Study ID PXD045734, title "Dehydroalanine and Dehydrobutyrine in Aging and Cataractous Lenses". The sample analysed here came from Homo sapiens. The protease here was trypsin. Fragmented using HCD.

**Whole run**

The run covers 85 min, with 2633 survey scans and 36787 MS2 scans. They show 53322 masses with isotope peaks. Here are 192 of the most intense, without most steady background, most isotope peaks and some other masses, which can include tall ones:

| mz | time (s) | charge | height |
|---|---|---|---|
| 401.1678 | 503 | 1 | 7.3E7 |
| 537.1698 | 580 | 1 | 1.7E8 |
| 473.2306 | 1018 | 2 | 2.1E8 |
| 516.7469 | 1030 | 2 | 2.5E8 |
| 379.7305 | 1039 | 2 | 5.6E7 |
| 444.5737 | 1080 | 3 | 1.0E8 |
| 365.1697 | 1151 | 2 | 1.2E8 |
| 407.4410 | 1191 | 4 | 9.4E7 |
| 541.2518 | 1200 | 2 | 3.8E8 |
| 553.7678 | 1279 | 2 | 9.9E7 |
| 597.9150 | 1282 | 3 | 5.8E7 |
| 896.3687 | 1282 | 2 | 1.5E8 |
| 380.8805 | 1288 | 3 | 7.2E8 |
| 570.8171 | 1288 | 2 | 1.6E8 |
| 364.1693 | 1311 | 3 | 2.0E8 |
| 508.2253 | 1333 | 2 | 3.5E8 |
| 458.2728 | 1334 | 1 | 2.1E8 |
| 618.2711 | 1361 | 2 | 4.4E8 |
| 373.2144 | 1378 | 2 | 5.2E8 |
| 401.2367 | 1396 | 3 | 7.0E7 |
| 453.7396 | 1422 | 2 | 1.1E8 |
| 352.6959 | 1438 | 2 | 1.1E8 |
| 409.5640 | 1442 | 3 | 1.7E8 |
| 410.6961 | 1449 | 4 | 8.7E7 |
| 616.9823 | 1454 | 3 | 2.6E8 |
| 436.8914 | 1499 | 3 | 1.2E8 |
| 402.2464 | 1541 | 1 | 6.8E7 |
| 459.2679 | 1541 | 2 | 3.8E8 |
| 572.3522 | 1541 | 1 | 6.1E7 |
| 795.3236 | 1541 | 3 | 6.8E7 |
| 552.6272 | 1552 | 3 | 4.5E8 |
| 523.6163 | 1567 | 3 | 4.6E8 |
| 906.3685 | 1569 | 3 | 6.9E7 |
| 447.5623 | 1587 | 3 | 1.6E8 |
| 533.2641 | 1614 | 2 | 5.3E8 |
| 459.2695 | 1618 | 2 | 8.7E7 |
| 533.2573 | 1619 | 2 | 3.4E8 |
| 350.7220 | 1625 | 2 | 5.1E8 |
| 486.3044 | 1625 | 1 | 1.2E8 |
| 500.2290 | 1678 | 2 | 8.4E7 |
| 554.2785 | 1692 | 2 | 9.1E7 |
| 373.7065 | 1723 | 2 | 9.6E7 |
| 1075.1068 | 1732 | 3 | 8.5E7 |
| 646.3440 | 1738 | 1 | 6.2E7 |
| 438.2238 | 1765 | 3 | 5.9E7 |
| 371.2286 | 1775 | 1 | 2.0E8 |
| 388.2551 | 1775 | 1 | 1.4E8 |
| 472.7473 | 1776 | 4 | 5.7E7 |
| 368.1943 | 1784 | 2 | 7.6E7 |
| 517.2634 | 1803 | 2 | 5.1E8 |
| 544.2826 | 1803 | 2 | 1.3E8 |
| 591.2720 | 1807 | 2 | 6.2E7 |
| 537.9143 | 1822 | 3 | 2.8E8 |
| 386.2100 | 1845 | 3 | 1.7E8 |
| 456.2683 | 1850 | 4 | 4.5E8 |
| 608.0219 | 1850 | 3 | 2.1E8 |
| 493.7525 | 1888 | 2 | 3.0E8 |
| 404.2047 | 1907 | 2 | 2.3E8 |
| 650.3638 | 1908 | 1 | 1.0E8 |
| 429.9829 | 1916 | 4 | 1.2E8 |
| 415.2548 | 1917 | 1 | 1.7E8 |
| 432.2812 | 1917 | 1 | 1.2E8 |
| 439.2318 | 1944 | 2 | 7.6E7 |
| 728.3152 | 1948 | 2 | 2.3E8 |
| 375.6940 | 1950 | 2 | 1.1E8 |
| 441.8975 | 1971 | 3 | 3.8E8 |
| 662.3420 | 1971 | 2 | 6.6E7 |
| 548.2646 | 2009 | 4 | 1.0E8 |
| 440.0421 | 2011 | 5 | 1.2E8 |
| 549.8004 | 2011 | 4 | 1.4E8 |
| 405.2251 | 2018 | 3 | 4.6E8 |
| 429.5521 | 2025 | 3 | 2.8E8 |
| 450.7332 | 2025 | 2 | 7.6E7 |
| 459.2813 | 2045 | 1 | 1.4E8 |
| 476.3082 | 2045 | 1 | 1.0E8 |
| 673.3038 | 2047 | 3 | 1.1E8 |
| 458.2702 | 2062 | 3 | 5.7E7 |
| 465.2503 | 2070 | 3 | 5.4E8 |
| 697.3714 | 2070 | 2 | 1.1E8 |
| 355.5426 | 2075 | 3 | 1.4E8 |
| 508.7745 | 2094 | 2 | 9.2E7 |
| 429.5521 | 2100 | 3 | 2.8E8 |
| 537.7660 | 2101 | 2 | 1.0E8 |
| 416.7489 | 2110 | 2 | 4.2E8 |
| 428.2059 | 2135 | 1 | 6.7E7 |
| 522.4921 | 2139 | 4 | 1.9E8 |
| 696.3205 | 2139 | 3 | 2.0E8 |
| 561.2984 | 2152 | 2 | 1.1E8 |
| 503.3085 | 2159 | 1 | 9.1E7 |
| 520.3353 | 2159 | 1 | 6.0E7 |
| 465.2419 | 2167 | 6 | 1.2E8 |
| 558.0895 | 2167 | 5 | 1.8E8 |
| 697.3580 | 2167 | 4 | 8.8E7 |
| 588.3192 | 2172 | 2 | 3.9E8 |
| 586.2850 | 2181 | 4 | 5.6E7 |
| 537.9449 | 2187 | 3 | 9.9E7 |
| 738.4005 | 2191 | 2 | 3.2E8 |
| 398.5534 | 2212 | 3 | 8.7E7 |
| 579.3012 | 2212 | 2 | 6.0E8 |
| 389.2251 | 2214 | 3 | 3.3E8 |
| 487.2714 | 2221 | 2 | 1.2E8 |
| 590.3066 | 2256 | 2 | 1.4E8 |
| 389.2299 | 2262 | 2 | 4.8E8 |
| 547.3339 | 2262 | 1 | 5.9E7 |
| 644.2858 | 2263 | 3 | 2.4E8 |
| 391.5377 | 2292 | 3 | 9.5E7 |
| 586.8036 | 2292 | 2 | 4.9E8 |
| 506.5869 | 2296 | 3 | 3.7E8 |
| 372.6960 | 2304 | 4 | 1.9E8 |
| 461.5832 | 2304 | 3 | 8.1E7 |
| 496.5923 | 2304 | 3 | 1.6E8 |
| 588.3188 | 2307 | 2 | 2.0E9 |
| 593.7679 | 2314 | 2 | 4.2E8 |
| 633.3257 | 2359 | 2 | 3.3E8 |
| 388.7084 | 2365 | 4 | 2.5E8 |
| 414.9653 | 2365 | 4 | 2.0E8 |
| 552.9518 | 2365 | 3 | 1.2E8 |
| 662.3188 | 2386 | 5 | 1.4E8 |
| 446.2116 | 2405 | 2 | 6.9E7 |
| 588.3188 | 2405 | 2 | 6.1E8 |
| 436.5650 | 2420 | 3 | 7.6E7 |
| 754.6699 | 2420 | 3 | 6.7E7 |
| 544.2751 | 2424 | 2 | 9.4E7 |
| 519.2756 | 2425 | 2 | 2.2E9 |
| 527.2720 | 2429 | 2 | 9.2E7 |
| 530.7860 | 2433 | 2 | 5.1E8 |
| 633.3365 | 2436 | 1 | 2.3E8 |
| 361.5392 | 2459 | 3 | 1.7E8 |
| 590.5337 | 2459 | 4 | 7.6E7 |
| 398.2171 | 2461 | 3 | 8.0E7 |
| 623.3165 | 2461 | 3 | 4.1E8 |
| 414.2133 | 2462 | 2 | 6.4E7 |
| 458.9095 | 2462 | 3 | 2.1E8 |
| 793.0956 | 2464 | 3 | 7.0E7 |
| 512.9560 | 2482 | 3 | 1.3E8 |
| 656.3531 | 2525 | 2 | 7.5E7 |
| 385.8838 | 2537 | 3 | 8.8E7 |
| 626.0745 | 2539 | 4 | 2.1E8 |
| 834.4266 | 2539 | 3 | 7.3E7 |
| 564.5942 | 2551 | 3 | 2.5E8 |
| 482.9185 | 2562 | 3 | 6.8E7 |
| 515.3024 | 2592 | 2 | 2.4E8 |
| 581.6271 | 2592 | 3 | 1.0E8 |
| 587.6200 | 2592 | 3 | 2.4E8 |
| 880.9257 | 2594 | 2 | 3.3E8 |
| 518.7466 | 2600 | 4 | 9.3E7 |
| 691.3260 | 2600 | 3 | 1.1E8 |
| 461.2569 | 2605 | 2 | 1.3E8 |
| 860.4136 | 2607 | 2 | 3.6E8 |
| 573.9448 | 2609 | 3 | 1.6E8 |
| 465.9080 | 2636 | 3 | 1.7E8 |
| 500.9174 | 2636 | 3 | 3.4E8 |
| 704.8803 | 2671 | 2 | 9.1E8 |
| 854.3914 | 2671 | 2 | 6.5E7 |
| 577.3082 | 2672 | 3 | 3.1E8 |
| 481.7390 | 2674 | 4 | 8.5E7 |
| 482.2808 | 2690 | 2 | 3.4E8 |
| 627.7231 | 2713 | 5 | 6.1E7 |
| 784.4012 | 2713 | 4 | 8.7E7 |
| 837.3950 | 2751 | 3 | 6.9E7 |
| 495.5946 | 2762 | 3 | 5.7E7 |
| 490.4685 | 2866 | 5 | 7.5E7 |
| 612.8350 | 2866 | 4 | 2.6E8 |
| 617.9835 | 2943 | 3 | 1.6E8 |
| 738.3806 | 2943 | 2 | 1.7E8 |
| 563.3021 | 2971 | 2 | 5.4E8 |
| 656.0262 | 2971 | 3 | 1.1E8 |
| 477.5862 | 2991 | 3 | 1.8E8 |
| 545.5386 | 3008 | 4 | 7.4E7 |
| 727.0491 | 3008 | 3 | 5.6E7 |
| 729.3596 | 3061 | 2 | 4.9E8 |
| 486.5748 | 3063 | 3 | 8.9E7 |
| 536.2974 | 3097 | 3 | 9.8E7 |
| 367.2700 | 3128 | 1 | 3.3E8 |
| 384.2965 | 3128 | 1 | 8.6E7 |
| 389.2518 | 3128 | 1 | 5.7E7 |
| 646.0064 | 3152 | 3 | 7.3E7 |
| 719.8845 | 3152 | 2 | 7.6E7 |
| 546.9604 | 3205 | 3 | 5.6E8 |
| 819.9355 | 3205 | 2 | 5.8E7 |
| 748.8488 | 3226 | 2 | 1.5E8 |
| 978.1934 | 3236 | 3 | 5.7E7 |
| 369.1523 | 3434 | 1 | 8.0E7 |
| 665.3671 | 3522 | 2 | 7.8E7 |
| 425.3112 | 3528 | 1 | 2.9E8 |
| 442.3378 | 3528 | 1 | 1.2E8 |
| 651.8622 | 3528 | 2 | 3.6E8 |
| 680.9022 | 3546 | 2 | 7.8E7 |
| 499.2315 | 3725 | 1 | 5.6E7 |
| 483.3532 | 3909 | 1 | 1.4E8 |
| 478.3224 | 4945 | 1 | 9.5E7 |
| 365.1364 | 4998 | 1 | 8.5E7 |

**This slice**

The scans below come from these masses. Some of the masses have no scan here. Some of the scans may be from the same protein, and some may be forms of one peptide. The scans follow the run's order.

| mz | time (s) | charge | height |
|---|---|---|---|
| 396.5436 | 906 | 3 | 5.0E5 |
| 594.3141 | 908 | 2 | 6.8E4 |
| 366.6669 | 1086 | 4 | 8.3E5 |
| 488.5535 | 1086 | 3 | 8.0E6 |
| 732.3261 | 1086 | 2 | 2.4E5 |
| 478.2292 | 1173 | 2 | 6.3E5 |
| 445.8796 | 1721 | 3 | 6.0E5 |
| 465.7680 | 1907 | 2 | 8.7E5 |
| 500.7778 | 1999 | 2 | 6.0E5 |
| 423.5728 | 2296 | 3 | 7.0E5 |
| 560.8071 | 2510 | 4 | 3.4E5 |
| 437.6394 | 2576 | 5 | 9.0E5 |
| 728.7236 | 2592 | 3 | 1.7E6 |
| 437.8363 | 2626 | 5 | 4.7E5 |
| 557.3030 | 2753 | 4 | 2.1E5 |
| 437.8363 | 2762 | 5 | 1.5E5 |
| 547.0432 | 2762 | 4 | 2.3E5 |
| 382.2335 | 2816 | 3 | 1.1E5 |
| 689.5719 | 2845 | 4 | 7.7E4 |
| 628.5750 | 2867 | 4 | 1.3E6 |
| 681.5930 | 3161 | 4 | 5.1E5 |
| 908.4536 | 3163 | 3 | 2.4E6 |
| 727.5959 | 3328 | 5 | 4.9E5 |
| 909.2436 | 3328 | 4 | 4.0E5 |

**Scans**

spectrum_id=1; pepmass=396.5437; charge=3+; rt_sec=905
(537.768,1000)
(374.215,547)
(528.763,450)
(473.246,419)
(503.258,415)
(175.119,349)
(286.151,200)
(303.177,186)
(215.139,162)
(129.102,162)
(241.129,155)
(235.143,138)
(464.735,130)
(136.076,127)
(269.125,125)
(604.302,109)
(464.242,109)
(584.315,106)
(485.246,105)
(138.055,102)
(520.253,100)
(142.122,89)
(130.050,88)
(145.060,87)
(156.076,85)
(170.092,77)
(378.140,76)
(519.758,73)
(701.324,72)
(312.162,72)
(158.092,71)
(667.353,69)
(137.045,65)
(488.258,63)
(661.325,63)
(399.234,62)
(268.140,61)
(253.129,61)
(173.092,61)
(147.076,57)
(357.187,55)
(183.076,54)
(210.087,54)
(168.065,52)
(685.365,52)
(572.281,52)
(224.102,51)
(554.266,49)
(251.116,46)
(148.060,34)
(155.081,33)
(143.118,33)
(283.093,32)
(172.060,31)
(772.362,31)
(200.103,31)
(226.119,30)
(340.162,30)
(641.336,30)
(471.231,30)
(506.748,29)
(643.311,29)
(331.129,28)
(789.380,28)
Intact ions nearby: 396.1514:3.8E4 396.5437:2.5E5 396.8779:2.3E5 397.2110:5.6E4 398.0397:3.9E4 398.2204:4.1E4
Suggested sequence: LERQGTEAQR - 0.99
Peak assignments: 158.09: y1-NH3, 175.12: y1, 200.10: internal AQ, 215.14: a2, 286.15: y2-NH3, 303.18: y2, 357.19: y3-NH3, 374.22: y3, 399.23: b3, 464.24: y8-H2O(2+), 464.74: y8-NH3(2+), 471.23: internal ERQG, 473.25: y8(2+), 485.25: y4-H2O, 503.26: y4, 528.76: y9-H2O(2+), 537.77: y9(2+), 584.32: b5, 604.30: y5, 643.31: y6-H2O, 661.33: y6, 667.35: b6-H2O, 685.37: b6, 772.36: y7-NH3, 789.38: y7

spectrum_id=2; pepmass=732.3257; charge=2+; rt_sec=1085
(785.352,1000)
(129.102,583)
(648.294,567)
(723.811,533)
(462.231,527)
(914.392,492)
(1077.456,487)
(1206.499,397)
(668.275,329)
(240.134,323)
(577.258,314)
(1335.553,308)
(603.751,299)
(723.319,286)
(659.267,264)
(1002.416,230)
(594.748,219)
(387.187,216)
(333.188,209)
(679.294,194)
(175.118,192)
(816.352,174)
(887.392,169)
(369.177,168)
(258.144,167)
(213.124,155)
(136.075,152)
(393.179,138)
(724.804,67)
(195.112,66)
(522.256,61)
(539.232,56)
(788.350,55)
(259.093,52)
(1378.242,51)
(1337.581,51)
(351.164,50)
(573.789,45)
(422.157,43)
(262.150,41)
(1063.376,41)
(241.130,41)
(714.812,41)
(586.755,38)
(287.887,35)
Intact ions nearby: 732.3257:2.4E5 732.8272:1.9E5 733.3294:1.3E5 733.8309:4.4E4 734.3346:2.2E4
Suggested sequence: KEQ[+0.9840]YEHADEASR - 0.99
Peak assignments: 136.08: Y immonium, 175.12: y1, 240.13: b2-H2O, 258.14: b2, 259.09: internal EQ[+0.9840], 262.15: y2, 333.19: y3, 369.18: b3-H2O, 387.19: b3, 393.18: y7(2+), 422.16: internal EQ[+0.9840]Y, 462.23: y4, 539.23: y9(2+), 577.26: y5, 594.75: y10-H2O(2+), 603.75: y10(2+), 648.29: y6, 659.27: y11-H2O(2+), 668.28: y11(2+), 679.29: b5, 723.32: prec-H2O(2+), 723.81: prec-NH3(2+), 785.35: y7, 788.35: a6, 816.35: b6, 887.39: b7, 914.39: y8, 1002.42: b8, 1077.46: y9, 1206.50: y10, 1335.55: y11

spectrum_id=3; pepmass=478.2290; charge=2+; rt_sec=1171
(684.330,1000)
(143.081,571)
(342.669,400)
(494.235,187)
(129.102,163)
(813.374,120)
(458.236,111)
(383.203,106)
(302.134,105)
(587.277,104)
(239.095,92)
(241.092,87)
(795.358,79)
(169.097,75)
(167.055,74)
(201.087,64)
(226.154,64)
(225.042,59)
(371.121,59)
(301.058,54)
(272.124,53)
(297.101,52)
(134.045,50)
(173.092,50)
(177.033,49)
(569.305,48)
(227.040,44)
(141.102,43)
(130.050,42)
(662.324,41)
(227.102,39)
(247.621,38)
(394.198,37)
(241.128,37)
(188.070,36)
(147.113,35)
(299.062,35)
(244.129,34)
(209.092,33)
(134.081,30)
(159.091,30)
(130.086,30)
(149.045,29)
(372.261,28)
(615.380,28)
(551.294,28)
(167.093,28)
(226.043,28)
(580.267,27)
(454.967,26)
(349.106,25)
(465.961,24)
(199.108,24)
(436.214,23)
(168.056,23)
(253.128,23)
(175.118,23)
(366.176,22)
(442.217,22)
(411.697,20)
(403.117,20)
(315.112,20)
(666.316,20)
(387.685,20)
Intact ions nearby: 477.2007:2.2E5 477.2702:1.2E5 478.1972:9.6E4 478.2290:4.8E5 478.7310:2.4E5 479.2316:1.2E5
Suggested sequence: AAEPERPAD - 0.99
Peak assignments: 134.05: y1, 141.10: internal PA-CO, 143.08: b2, 169.10: internal PA, 173.09: internal AE-CO, 199.11: internal EP-CO, 201.09: internal AE, 209.09: internal EP-H2O, 227.10: internal EP, 244.13: a3, 272.12: b3, 302.13: y3, 342.67: y6(2+), 383.20: internal PER, 458.24: y4, 551.29: internal PERPA, 587.28: y5, 666.32: y6-H2O, 684.33: y6, 795.36: y7-H2O, 813.37: y7

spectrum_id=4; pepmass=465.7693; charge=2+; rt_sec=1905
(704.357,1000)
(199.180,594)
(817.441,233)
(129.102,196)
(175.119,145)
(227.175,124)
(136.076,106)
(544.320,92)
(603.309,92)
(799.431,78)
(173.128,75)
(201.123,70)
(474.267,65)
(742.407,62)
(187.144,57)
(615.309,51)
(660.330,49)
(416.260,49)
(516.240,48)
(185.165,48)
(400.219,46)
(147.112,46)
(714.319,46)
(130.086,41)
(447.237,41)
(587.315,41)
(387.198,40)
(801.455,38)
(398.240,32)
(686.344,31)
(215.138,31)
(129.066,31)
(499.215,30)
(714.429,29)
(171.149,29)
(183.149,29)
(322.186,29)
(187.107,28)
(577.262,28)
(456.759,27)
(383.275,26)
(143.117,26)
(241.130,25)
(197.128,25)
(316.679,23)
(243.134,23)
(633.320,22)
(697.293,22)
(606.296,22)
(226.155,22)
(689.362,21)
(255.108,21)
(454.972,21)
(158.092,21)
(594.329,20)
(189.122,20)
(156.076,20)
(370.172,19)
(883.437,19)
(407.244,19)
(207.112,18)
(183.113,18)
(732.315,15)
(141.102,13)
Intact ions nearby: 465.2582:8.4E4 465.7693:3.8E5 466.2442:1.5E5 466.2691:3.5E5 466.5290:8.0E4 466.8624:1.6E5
Suggested sequence: LLTEREVA - 0.99
Peak assignments: 187.14: internal LT-CO, 189.12: y2, 197.13: internal LT-H2O, 199.18: a2, 215.14: internal LT, 227.18: b2, 387.20: internal TER, 400.22: y7-H2O(2+), 456.76: prec-H2O(2+), 474.27: y4, 516.24: internal TERE, 603.31: y5, 686.34: y6-H2O, 704.36: y6, 742.41: b6, 799.43: y7-H2O, 817.44: y7

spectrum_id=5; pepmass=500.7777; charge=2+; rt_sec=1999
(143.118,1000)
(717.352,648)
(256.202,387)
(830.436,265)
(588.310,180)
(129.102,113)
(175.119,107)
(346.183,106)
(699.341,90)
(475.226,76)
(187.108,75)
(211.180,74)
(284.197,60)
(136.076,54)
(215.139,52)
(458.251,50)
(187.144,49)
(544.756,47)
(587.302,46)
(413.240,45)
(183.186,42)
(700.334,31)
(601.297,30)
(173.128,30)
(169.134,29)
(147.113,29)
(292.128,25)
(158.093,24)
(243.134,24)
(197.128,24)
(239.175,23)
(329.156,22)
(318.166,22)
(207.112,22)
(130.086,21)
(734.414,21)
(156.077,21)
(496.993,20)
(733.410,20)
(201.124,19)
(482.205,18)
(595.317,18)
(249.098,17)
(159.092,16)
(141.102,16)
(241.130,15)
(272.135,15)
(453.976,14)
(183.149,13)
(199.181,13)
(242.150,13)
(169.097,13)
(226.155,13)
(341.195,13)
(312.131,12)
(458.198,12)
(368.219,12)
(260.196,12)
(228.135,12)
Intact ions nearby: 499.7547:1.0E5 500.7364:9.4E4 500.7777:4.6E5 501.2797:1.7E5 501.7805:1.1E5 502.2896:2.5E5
Suggested sequence: [+57.0215]-IIEIEGNR - 0.85
Peak assignments: 143.12: a1, 158.09: y1-NH3, 175.12: y1, 215.14: internal IE-CO, 243.13: internal IE, 256.20: a2, 272.14: y2-NH3, 284.20: b2, 329.16: y3-NH3, 346.18: y3, 413.24: b3, 458.20: y4-NH3, 475.23: y4, 588.31: y5, 699.34: y6-H2O, 717.35: y6, 830.44: y7

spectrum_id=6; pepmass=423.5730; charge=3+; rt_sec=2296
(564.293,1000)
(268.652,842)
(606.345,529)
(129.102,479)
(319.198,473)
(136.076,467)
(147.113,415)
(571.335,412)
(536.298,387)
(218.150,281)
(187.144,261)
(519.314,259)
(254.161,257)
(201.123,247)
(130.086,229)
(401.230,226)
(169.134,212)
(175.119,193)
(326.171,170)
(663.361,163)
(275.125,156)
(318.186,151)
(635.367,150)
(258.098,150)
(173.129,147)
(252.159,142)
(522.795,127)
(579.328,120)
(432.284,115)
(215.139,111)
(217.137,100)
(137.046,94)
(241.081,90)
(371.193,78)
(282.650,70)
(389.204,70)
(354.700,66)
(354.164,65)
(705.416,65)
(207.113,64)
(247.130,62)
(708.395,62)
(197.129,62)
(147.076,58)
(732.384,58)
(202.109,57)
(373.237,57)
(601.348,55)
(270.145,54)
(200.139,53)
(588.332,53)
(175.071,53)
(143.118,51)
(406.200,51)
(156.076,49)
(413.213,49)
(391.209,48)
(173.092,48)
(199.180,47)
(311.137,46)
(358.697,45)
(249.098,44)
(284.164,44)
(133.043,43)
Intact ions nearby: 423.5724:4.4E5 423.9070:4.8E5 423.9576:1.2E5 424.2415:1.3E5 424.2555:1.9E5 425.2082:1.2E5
Suggested sequence: PRFYVSSITAK - 0.99
Peak assignments: 129.10: y1-H2O, 130.09: y1-NH3, 136.08: Y immonium, 147.08: internal SS-CO, 147.11: y1, 173.09: internal TA, 175.07: internal SS, 187.14: internal IT-CO, 197.13: internal IT-H2O, 200.14: y2-H2O, 201.12: y2-NH3, 215.14: internal IT, 218.15: y2, 254.16: b2, 282.65: b4(2+), 311.14: internal FY, 319.20: y3, 373.24: a3, 389.20: internal SSIT, 401.23: b3, 432.28: y4, 519.31: y5, 536.30: a4, 564.29: b4, 588.33: y6-H2O, 606.35: y6, 635.37: a5, 663.36: b5, 705.42: y7, 732.38: b6-H2O

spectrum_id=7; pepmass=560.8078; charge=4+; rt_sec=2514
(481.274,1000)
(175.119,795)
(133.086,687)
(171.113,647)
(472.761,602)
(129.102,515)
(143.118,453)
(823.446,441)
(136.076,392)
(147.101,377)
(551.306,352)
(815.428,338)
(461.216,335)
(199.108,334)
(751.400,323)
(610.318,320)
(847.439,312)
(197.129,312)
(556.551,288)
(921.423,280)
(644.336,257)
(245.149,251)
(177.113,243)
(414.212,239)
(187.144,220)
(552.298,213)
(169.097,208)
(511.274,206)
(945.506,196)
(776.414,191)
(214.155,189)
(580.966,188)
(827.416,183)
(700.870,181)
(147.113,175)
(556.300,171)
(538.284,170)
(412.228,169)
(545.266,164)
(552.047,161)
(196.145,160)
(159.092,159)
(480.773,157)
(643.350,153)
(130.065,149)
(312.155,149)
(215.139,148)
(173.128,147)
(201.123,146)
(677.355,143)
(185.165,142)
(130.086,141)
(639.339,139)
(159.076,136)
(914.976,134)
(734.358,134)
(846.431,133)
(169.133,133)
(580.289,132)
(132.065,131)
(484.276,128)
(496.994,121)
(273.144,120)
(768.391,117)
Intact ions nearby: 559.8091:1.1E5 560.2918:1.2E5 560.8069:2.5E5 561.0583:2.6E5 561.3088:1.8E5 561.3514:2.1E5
Suggested sequence: QLAVAQQTLKNELDRYH[+57.0215]R - 0.20; else QLAVAQQTLKNE[+57.0215]LDRYHR - 0.05; else QLAVAQQTLKNELD[+57.0215]RYHR - 0.05
Peak assignments for the leading candidate: 136.08: Y immonium, 175.12: y1, 214.16: a2, 556.30: prec-H2O(4+), 556.55: prec-NH3(4+), 580.29: y8(2+), 610.32: y14(3+), 643.35: y15(3+), 644.34: y9(2+), 700.87: y10(2+), 751.40: y11(2+), 815.43: y12(2+), 823.45: b8-NH3, 914.98: y14(2+)

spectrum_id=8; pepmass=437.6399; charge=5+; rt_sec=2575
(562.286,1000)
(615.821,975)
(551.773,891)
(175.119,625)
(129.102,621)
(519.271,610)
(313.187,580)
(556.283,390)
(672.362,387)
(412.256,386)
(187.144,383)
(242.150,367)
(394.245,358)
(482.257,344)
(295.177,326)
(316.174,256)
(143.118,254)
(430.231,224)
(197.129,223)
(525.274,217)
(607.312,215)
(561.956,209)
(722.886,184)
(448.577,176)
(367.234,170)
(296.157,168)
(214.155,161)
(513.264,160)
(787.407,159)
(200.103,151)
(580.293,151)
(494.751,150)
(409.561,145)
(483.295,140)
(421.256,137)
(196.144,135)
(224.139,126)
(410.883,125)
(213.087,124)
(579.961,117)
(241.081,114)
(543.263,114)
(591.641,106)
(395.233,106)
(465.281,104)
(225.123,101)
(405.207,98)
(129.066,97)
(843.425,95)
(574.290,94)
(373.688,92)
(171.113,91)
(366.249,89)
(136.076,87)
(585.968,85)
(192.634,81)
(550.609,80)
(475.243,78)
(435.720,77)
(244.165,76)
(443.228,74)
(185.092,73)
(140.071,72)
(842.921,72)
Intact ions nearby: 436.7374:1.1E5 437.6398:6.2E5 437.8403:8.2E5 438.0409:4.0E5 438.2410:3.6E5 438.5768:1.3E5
Suggested sequence: QLAVAQQ[+0.9840]TLKNELDRYHR - 0.75; else QLAVAQQTLKNELDRYHR at M+1 - 0.20
Peak assignments for the leading candidate: 136.08: Y immonium, 143.12: internal AV-CO, 171.11: internal AV, 175.12: y1, 200.10: internal AQ, 214.16: a2, 224.14: b2-H2O, 225.12: b2-NH3, 242.15: b2, 295.18: b3-H2O, 296.16: b3-NH3, 313.19: b3, 316.17: y4(2+), 373.69: y5(2+), 394.25: b4-H2O, 395.23: b4-NH3, 410.88: y9(3+), 412.26: b4, 430.23: y6(2+), 448.58: y10(3+), 465.28: b5-H2O, 475.24: y3, 482.26: y11(3+), 483.30: b5, 494.75: y7(2+), 525.27: y12(3+), 543.26: y8-NH3(2+), 551.77: y8(2+), 591.64: y14(3+), 607.31: y9-NH3(2+), 615.82: y9(2+), 672.36: y10(2+), 722.89: y11(2+), 787.41: y12(2+), 842.92: y13-NH3(2+), 843.43: y13-NH3(2+) 13C

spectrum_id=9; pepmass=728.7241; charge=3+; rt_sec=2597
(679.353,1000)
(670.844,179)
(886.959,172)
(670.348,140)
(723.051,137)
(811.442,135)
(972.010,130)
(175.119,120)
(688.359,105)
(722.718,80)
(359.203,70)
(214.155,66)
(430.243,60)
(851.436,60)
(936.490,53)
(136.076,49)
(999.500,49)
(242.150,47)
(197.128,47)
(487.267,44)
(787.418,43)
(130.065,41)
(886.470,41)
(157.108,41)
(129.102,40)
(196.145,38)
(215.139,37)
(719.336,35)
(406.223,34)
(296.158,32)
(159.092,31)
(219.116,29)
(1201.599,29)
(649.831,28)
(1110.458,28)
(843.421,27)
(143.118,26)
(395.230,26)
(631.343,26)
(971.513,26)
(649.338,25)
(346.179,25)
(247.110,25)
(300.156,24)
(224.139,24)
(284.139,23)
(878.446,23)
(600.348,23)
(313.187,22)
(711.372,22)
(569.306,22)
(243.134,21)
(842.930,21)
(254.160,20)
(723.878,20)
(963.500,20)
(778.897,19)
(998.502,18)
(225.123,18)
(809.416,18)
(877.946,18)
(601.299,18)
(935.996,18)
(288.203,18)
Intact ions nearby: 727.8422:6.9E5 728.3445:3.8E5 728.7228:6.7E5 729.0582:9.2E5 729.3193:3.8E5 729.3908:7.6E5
Suggested sequence: QLAVAQQTLKN[+0.9840]ELDRYHR - 0.45; else QLAVAQQ[+0.9840]TLKNELDRYHR - 0.30; else QLAVAQ[+0.9840]QTLKNELDRYHR - 0.05
Peak assignments for the leading candidate: 136.08: Y immonium, 157.11: y1-H2O, 175.12: y1, 214.16: a2, 224.14: b2-H2O, 225.12: b2-NH3, 242.15: b2, 296.16: b3-NH3, 313.19: b3, 395.23: b4-NH3, 631.34: y4, 722.72: prec-H2O(3+), 723.05: prec-NH3(3+), 778.90: y12-NH3(2+), 842.93: y13-NH3(2+), 851.44: y13(2+), 877.95: y14-H2O(2+), 878.45: y14-NH3(2+), 886.96: y14(2+), 936.49: y15(2+), 963.50: y16-NH3(2+), 972.01: y16(2+)

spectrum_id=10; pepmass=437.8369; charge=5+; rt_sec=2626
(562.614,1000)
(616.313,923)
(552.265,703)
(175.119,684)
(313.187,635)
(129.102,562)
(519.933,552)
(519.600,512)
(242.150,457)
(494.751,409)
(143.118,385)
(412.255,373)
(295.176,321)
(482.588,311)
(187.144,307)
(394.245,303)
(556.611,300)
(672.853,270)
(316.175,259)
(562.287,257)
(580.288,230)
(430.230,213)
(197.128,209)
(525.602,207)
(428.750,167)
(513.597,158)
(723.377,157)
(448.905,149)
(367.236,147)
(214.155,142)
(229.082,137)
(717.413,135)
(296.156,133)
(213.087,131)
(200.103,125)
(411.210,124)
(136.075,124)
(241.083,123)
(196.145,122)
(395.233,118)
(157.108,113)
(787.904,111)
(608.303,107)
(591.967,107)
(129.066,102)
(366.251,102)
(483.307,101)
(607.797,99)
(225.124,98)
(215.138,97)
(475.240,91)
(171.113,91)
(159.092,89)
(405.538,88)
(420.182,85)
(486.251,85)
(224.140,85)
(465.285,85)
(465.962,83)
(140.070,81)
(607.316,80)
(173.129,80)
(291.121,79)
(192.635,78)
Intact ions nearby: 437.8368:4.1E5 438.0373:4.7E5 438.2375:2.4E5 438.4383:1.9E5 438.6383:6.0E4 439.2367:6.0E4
Suggested sequence: QLAVAQQTLKN[+0.9840]ELDRYHR at M+1 - 0.50; else QLAVAQQ[+0.9840]TLKN[+0.9840]ELDRYHR - 0.35; else QLAVAQ[+0.9840]QTLKN[+0.9840]ELDRYHR - 0.05
Peak assignments for the leading candidate: 136.08: Y immonium, 143.12: internal AV-CO, 157.11: y1-H2O, 171.11: internal AV, 175.12: y1, 187.14: internal TL-CO, 197.13: internal TL-H2O, 200.10: internal AQ, 214.16: a2, 215.14: internal TL, 224.14: b2-H2O, 225.12: b2-NH3, 242.15: b2, 295.18: b3-H2O, 313.19: b3, 316.18: y4(2+), 394.25: b4-H2O, 395.23: b4-NH3, 411.21: y9(3+), 412.26: b4, 430.23: y6(2+), 448.91: y10(3+), 465.29: b5-H2O, 475.24: y3, 482.59: y11(3+), 494.75: y7(2+), 552.27: y8(2+), 607.80: y9-NH3(2+), 608.30: y9-NH3(2+) 13C, 616.31: y9(2+), 672.85: y10(2+), 723.38: y11(2+)

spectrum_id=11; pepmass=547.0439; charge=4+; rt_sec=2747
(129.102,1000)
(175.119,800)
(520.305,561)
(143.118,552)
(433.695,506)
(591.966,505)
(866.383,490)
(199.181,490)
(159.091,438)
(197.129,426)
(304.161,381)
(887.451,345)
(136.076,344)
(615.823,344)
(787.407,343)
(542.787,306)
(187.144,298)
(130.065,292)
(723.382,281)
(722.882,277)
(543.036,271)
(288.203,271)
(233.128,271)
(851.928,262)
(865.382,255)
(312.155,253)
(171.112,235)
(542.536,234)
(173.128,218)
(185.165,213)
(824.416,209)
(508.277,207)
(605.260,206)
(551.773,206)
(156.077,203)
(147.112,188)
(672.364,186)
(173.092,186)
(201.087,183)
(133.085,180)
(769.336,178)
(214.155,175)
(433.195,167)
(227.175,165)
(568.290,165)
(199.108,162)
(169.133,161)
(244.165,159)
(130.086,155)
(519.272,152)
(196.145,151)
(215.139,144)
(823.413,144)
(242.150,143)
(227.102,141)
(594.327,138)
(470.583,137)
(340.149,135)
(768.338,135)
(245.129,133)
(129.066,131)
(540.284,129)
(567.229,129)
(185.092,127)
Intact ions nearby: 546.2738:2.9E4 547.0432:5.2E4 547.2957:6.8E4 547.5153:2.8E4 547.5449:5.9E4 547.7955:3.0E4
Suggested sequence: QLAVAQ[+0.9840]Q[+0.9840]TLKNELDRYHR - 0.90; else QLAVAQQ[+0.9840]TLKNELDRYHR at M+1 - 0.05
Peak assignments for the leading candidate: 136.08: Y immonium, 175.12: y1, 214.16: a2, 242.15: b2, 542.54: prec-H2O(4+), 542.79: prec-NH3(4+), 543.04: prec-NH3(4+) 13C, 551.77: y8(2+), 568.29: y13(3+), 591.97: y14(3+), 594.33: b6-H2O, 615.82: y9(2+), 672.36: y10(2+), 722.88: y11(2+), 723.38: y11(2+) 13C, 787.41: y12(2+), 824.42: b8-H2O, 851.93: y13(2+), 887.45: y14(2+)

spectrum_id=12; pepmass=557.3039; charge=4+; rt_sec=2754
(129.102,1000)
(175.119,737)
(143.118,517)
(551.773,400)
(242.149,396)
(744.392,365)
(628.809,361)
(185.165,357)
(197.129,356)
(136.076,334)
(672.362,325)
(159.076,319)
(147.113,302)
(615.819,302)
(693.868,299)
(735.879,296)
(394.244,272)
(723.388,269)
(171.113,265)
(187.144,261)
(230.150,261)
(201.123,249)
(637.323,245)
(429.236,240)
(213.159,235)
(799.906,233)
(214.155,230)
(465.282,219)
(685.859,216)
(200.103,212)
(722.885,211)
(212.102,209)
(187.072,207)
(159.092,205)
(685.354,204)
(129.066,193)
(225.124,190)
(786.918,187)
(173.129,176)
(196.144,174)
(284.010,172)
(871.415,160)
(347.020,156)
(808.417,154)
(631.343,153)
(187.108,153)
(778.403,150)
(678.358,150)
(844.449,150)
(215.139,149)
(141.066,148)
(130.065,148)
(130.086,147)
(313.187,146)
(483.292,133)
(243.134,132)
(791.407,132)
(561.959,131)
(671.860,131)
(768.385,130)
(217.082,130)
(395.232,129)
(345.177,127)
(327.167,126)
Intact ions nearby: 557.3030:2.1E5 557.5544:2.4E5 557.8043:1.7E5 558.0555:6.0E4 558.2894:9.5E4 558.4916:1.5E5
Compared with scan 11, the neutral mass is about 41.04 Da heavier. The peaks in common include that scan's b2, y1 and y8(2+).
Suggested sequence: QLAVAQQTLK[+43.0058]NELDRYHR - 0.85
Peak assignments: 136.08: Y immonium, 175.12: y1, 214.16: a2, 225.12: b2-NH3, 242.15: b2, 313.19: b3, 394.24: b4-H2O, 395.23: b4-NH3, 465.28: b5-H2O, 483.29: b5, 551.77: y8(2+), 628.81: y9-NH3(2+), 631.34: y4, 637.32: y9(2+), 685.35: y10-NH3(2+), 685.86: y10-NH3(2+) 13C, 693.87: y10(2+), 735.88: y11-NH3(2+), 744.39: y11(2+), 799.91: y12-NH3(2+), 808.42: y12(2+)

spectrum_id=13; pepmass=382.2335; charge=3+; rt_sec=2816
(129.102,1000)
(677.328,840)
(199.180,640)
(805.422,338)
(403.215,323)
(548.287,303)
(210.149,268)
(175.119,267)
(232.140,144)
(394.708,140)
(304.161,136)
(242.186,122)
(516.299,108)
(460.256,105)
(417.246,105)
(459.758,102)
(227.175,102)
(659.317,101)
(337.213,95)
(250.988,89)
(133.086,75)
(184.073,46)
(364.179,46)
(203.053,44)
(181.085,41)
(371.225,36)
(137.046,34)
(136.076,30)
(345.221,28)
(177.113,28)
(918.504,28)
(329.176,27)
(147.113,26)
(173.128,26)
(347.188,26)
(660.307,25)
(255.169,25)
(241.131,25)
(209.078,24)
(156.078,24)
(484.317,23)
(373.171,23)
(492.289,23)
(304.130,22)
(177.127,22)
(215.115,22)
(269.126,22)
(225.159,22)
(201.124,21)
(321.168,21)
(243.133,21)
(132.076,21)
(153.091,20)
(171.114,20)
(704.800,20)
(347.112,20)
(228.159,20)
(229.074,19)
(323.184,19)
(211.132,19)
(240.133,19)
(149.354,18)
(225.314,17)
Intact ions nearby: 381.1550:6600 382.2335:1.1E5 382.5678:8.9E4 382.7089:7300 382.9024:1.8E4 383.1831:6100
Suggested sequence: LLLKEMLER - 0.99
Peak assignments: 175.12: y1, 199.18: a2, 227.18: b2, 242.19: internal LK, 243.13: internal LE, 304.16: y2, 403.22: y6(2+), 417.25: y3, 459.76: y7(2+), 460.26: y7(2+) 13C, 516.30: y8(2+), 548.29: y4, 659.32: y5-H2O, 660.31: y5-NH3, 677.33: y5, 805.42: y6, 918.50: y7

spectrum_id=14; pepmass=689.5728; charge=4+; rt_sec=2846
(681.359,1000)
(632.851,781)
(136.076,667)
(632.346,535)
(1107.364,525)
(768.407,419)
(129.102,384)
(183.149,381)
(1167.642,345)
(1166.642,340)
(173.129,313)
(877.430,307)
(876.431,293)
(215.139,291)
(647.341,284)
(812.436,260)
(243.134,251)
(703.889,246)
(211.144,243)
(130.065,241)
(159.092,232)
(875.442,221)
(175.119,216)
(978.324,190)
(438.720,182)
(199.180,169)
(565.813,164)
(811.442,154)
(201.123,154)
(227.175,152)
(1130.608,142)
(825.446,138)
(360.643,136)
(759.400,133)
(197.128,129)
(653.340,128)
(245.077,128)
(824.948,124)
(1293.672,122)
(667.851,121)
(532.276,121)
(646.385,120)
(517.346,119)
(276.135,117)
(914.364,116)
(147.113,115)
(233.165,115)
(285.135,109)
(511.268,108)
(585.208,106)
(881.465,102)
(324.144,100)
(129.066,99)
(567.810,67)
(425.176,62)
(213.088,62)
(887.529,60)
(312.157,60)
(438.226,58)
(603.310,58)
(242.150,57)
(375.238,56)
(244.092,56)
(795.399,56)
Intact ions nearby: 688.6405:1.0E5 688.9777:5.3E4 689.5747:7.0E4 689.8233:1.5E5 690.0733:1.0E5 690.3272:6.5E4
Suggested sequence: SAHEC[+57.0215]YDDEIQ[+0.9840]LYNEQIETLRK - 0.98
Peak assignments: 129.10: y1-H2O, 136.08: Y immonium, 147.11: y1, 425.18: b4, 517.35: y4, 565.81: y9(2+), 585.21: b5, 646.39: y5, 647.34: y10(2+), 703.89: y11(2+), 759.40: y12-H2O(2+), 768.41: y12(2+), 824.95: y13(2+), 825.45: y13(2+) 13C, 887.53: y7, 978.32: b8, 1107.36: b9, 1130.61: y9, 1293.67: y10

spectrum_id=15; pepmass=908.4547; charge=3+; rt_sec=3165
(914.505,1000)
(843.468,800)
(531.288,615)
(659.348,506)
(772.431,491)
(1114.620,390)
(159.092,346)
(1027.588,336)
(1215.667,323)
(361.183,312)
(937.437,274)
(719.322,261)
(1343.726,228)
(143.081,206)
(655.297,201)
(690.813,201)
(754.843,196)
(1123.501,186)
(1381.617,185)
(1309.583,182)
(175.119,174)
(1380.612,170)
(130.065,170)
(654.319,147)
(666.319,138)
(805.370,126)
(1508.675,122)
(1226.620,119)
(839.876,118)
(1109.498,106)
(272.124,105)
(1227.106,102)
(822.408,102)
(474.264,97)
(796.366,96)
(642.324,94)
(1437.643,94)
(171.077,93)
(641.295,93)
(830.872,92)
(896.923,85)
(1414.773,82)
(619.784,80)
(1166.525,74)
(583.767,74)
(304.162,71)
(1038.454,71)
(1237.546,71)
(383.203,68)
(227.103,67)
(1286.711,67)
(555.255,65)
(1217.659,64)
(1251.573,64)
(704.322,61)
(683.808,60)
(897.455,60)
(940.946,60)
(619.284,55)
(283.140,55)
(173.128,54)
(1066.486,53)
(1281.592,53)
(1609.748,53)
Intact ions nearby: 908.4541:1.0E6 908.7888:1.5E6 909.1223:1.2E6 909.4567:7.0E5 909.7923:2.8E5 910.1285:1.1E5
Compared with scan 3, the neutral mass is about 1767.90 Da heavier. The peaks in common include scan 3's b2 and b3. Moved by the same mass, divided by the ion's charge: that scan's y6(2+) to 1226.62 (y24(2+) here).
Suggested sequence: AAEPERPADEGWAGATSLAALQGLGER - 0.99
Peak assignments: 143.08: b2, 159.09: W immonium, 175.12: y1, 227.10: internal EP, 272.12: b3, 304.16: y2, 361.18: y3, 383.20: internal PER, 474.26: y4, 531.29: y5, 642.32: y6-NH3, 654.32: b6, 655.30: b12(2+), 659.35: y6, 666.32: internal PERPAD, 690.81: b13(2+), 719.32: b14(2+), 754.84: b15(2+), 772.43: y7, 796.37: b16-H2O(2+), 805.37: b16(2+), 822.41: b8, 839.88: b17-H2O(2+), 843.47: y8, 914.51: y9, 937.44: b9, 940.95: b19(2+), 1027.59: y10, 1066.49: b10, 1114.62: y11, 1123.50: b11, 1215.67: y12, 1226.62: y24(2+), 1281.59: a12, 1286.71: y13, 1309.58: b12, 1343.73: y14, 1380.61: b13, 1381.62: b13 13C, 1414.77: y15, 1437.64: b14, 1508.68: b15

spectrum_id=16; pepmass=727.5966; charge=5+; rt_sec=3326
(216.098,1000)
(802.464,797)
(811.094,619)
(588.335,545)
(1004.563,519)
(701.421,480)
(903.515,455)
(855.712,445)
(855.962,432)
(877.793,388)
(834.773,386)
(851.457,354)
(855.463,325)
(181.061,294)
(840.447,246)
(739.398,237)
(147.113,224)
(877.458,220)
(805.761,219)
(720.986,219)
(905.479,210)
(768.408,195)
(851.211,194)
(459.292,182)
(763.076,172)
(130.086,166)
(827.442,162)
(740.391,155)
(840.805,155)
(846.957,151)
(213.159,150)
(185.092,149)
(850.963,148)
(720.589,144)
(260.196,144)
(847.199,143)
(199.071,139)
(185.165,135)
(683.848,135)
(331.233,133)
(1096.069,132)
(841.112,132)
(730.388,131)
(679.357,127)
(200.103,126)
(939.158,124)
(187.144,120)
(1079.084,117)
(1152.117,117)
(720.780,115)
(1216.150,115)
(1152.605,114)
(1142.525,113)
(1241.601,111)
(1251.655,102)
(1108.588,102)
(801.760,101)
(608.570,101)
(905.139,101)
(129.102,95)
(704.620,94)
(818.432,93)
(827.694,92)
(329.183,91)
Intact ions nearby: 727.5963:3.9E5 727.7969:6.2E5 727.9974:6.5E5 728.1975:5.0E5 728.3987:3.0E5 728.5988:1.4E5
Suggested sequence: SQLEEGREVLSHLQAQRVELQAQTTTLEQAIK - 0.90
Peak assignments: 129.10: y1-H2O, 130.09: y1-NH3, 147.11: y1, 185.17: internal VL-CO, 199.07: b2-NH3, 200.10: internal QA, 213.16: internal VL, 216.10: b2, 260.20: y2, 329.18: b3, 331.23: y3, 459.29: y4, 588.34: y5, 701.42: y6, 768.41: b20(3+), 802.46: y7, 811.09: b21(3+), 834.77: b22(3+), 877.46: b23(3+), 877.79: b23(3+) 13C, 903.52: y8, 1004.56: y9, 1152.12: b20(2+), 1251.66: b22(2+)

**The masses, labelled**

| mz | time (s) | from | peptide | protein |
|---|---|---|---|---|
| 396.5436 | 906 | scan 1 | LERQGTEAQR | BFSP1 |
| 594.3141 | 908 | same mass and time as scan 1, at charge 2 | LERQGTEAQR | BFSP1 |
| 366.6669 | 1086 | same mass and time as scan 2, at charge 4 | KEQ[+0.9840]YEHADEASR | BFSP1 |
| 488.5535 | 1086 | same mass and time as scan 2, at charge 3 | KEQ[+0.9840]YEHADEASR | BFSP1 |
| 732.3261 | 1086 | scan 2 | KEQ[+0.9840]YEHADEASR | BFSP1 |
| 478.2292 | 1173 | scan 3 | AAEPERPAD | BFSP1 |
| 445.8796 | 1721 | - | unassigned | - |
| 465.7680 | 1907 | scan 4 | LLTEREVA | BFSP1 |
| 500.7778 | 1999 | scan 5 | [+57.0215]-IIEIEGNR | BFSP1 |
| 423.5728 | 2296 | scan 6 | PRFYVSSITAK | BFSP1 |
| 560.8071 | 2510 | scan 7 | QLAVAQQTLKNELDRYH[+57.0215]R (only a guess) | BFSP1, if the peptide is right |
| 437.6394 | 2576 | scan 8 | QLAVAQQ[+0.9840]TLKNELDRYHR (uncertain) | BFSP1 |
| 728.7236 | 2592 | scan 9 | QLAVAQQTLKN[+0.9840]ELDRYHR (only a guess) | BFSP1, if the peptide is right |
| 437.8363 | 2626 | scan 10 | QLAVAQQTLKN[+0.9840]ELDRYHR at M+1 (modification uncertain) | BFSP1 |
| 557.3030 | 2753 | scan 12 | QLAVAQQTLK[+43.0058]NELDRYHR | BFSP1 |
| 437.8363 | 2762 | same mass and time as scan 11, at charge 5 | QLAVAQ[+0.9840]Q[+0.9840]TLKNELDRYHR | BFSP1 |
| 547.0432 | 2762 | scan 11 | QLAVAQ[+0.9840]Q[+0.9840]TLKNELDRYHR | BFSP1 |
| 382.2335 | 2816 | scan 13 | LLLKEMLER | BFSP1 |
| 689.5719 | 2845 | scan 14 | SAHEC[+57.0215]YDDEIQ[+0.9840]LYNEQIETLRK | BFSP1 |
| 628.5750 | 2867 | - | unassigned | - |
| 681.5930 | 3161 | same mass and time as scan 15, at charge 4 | AAEPERPADEGWAGATSLAALQGLGER | BFSP1 |
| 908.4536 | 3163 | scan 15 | AAEPERPADEGWAGATSLAALQGLGER | BFSP1 |
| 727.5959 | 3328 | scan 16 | SQLEEGREVLSHLQAQRVELQAQTTTLEQAIK | BFSP1 |
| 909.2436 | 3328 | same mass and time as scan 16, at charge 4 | SQLEEGREVLSHLQAQRVELQAQTTTLEQAIK | BFSP1 |

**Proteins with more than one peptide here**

- Scans 1, 2, 3, 4, 5, 6, 8, 10, 11, 12, 13, 14, 15 and 16: 11 peptides of Filensin (BFSP1, Q12934). These scans cover residues 12-50, 109-118, 135-143, 212-219, 223-276, 294-319 and 482-492 of its 665 residues. Scans 7 and 9 may belong here too.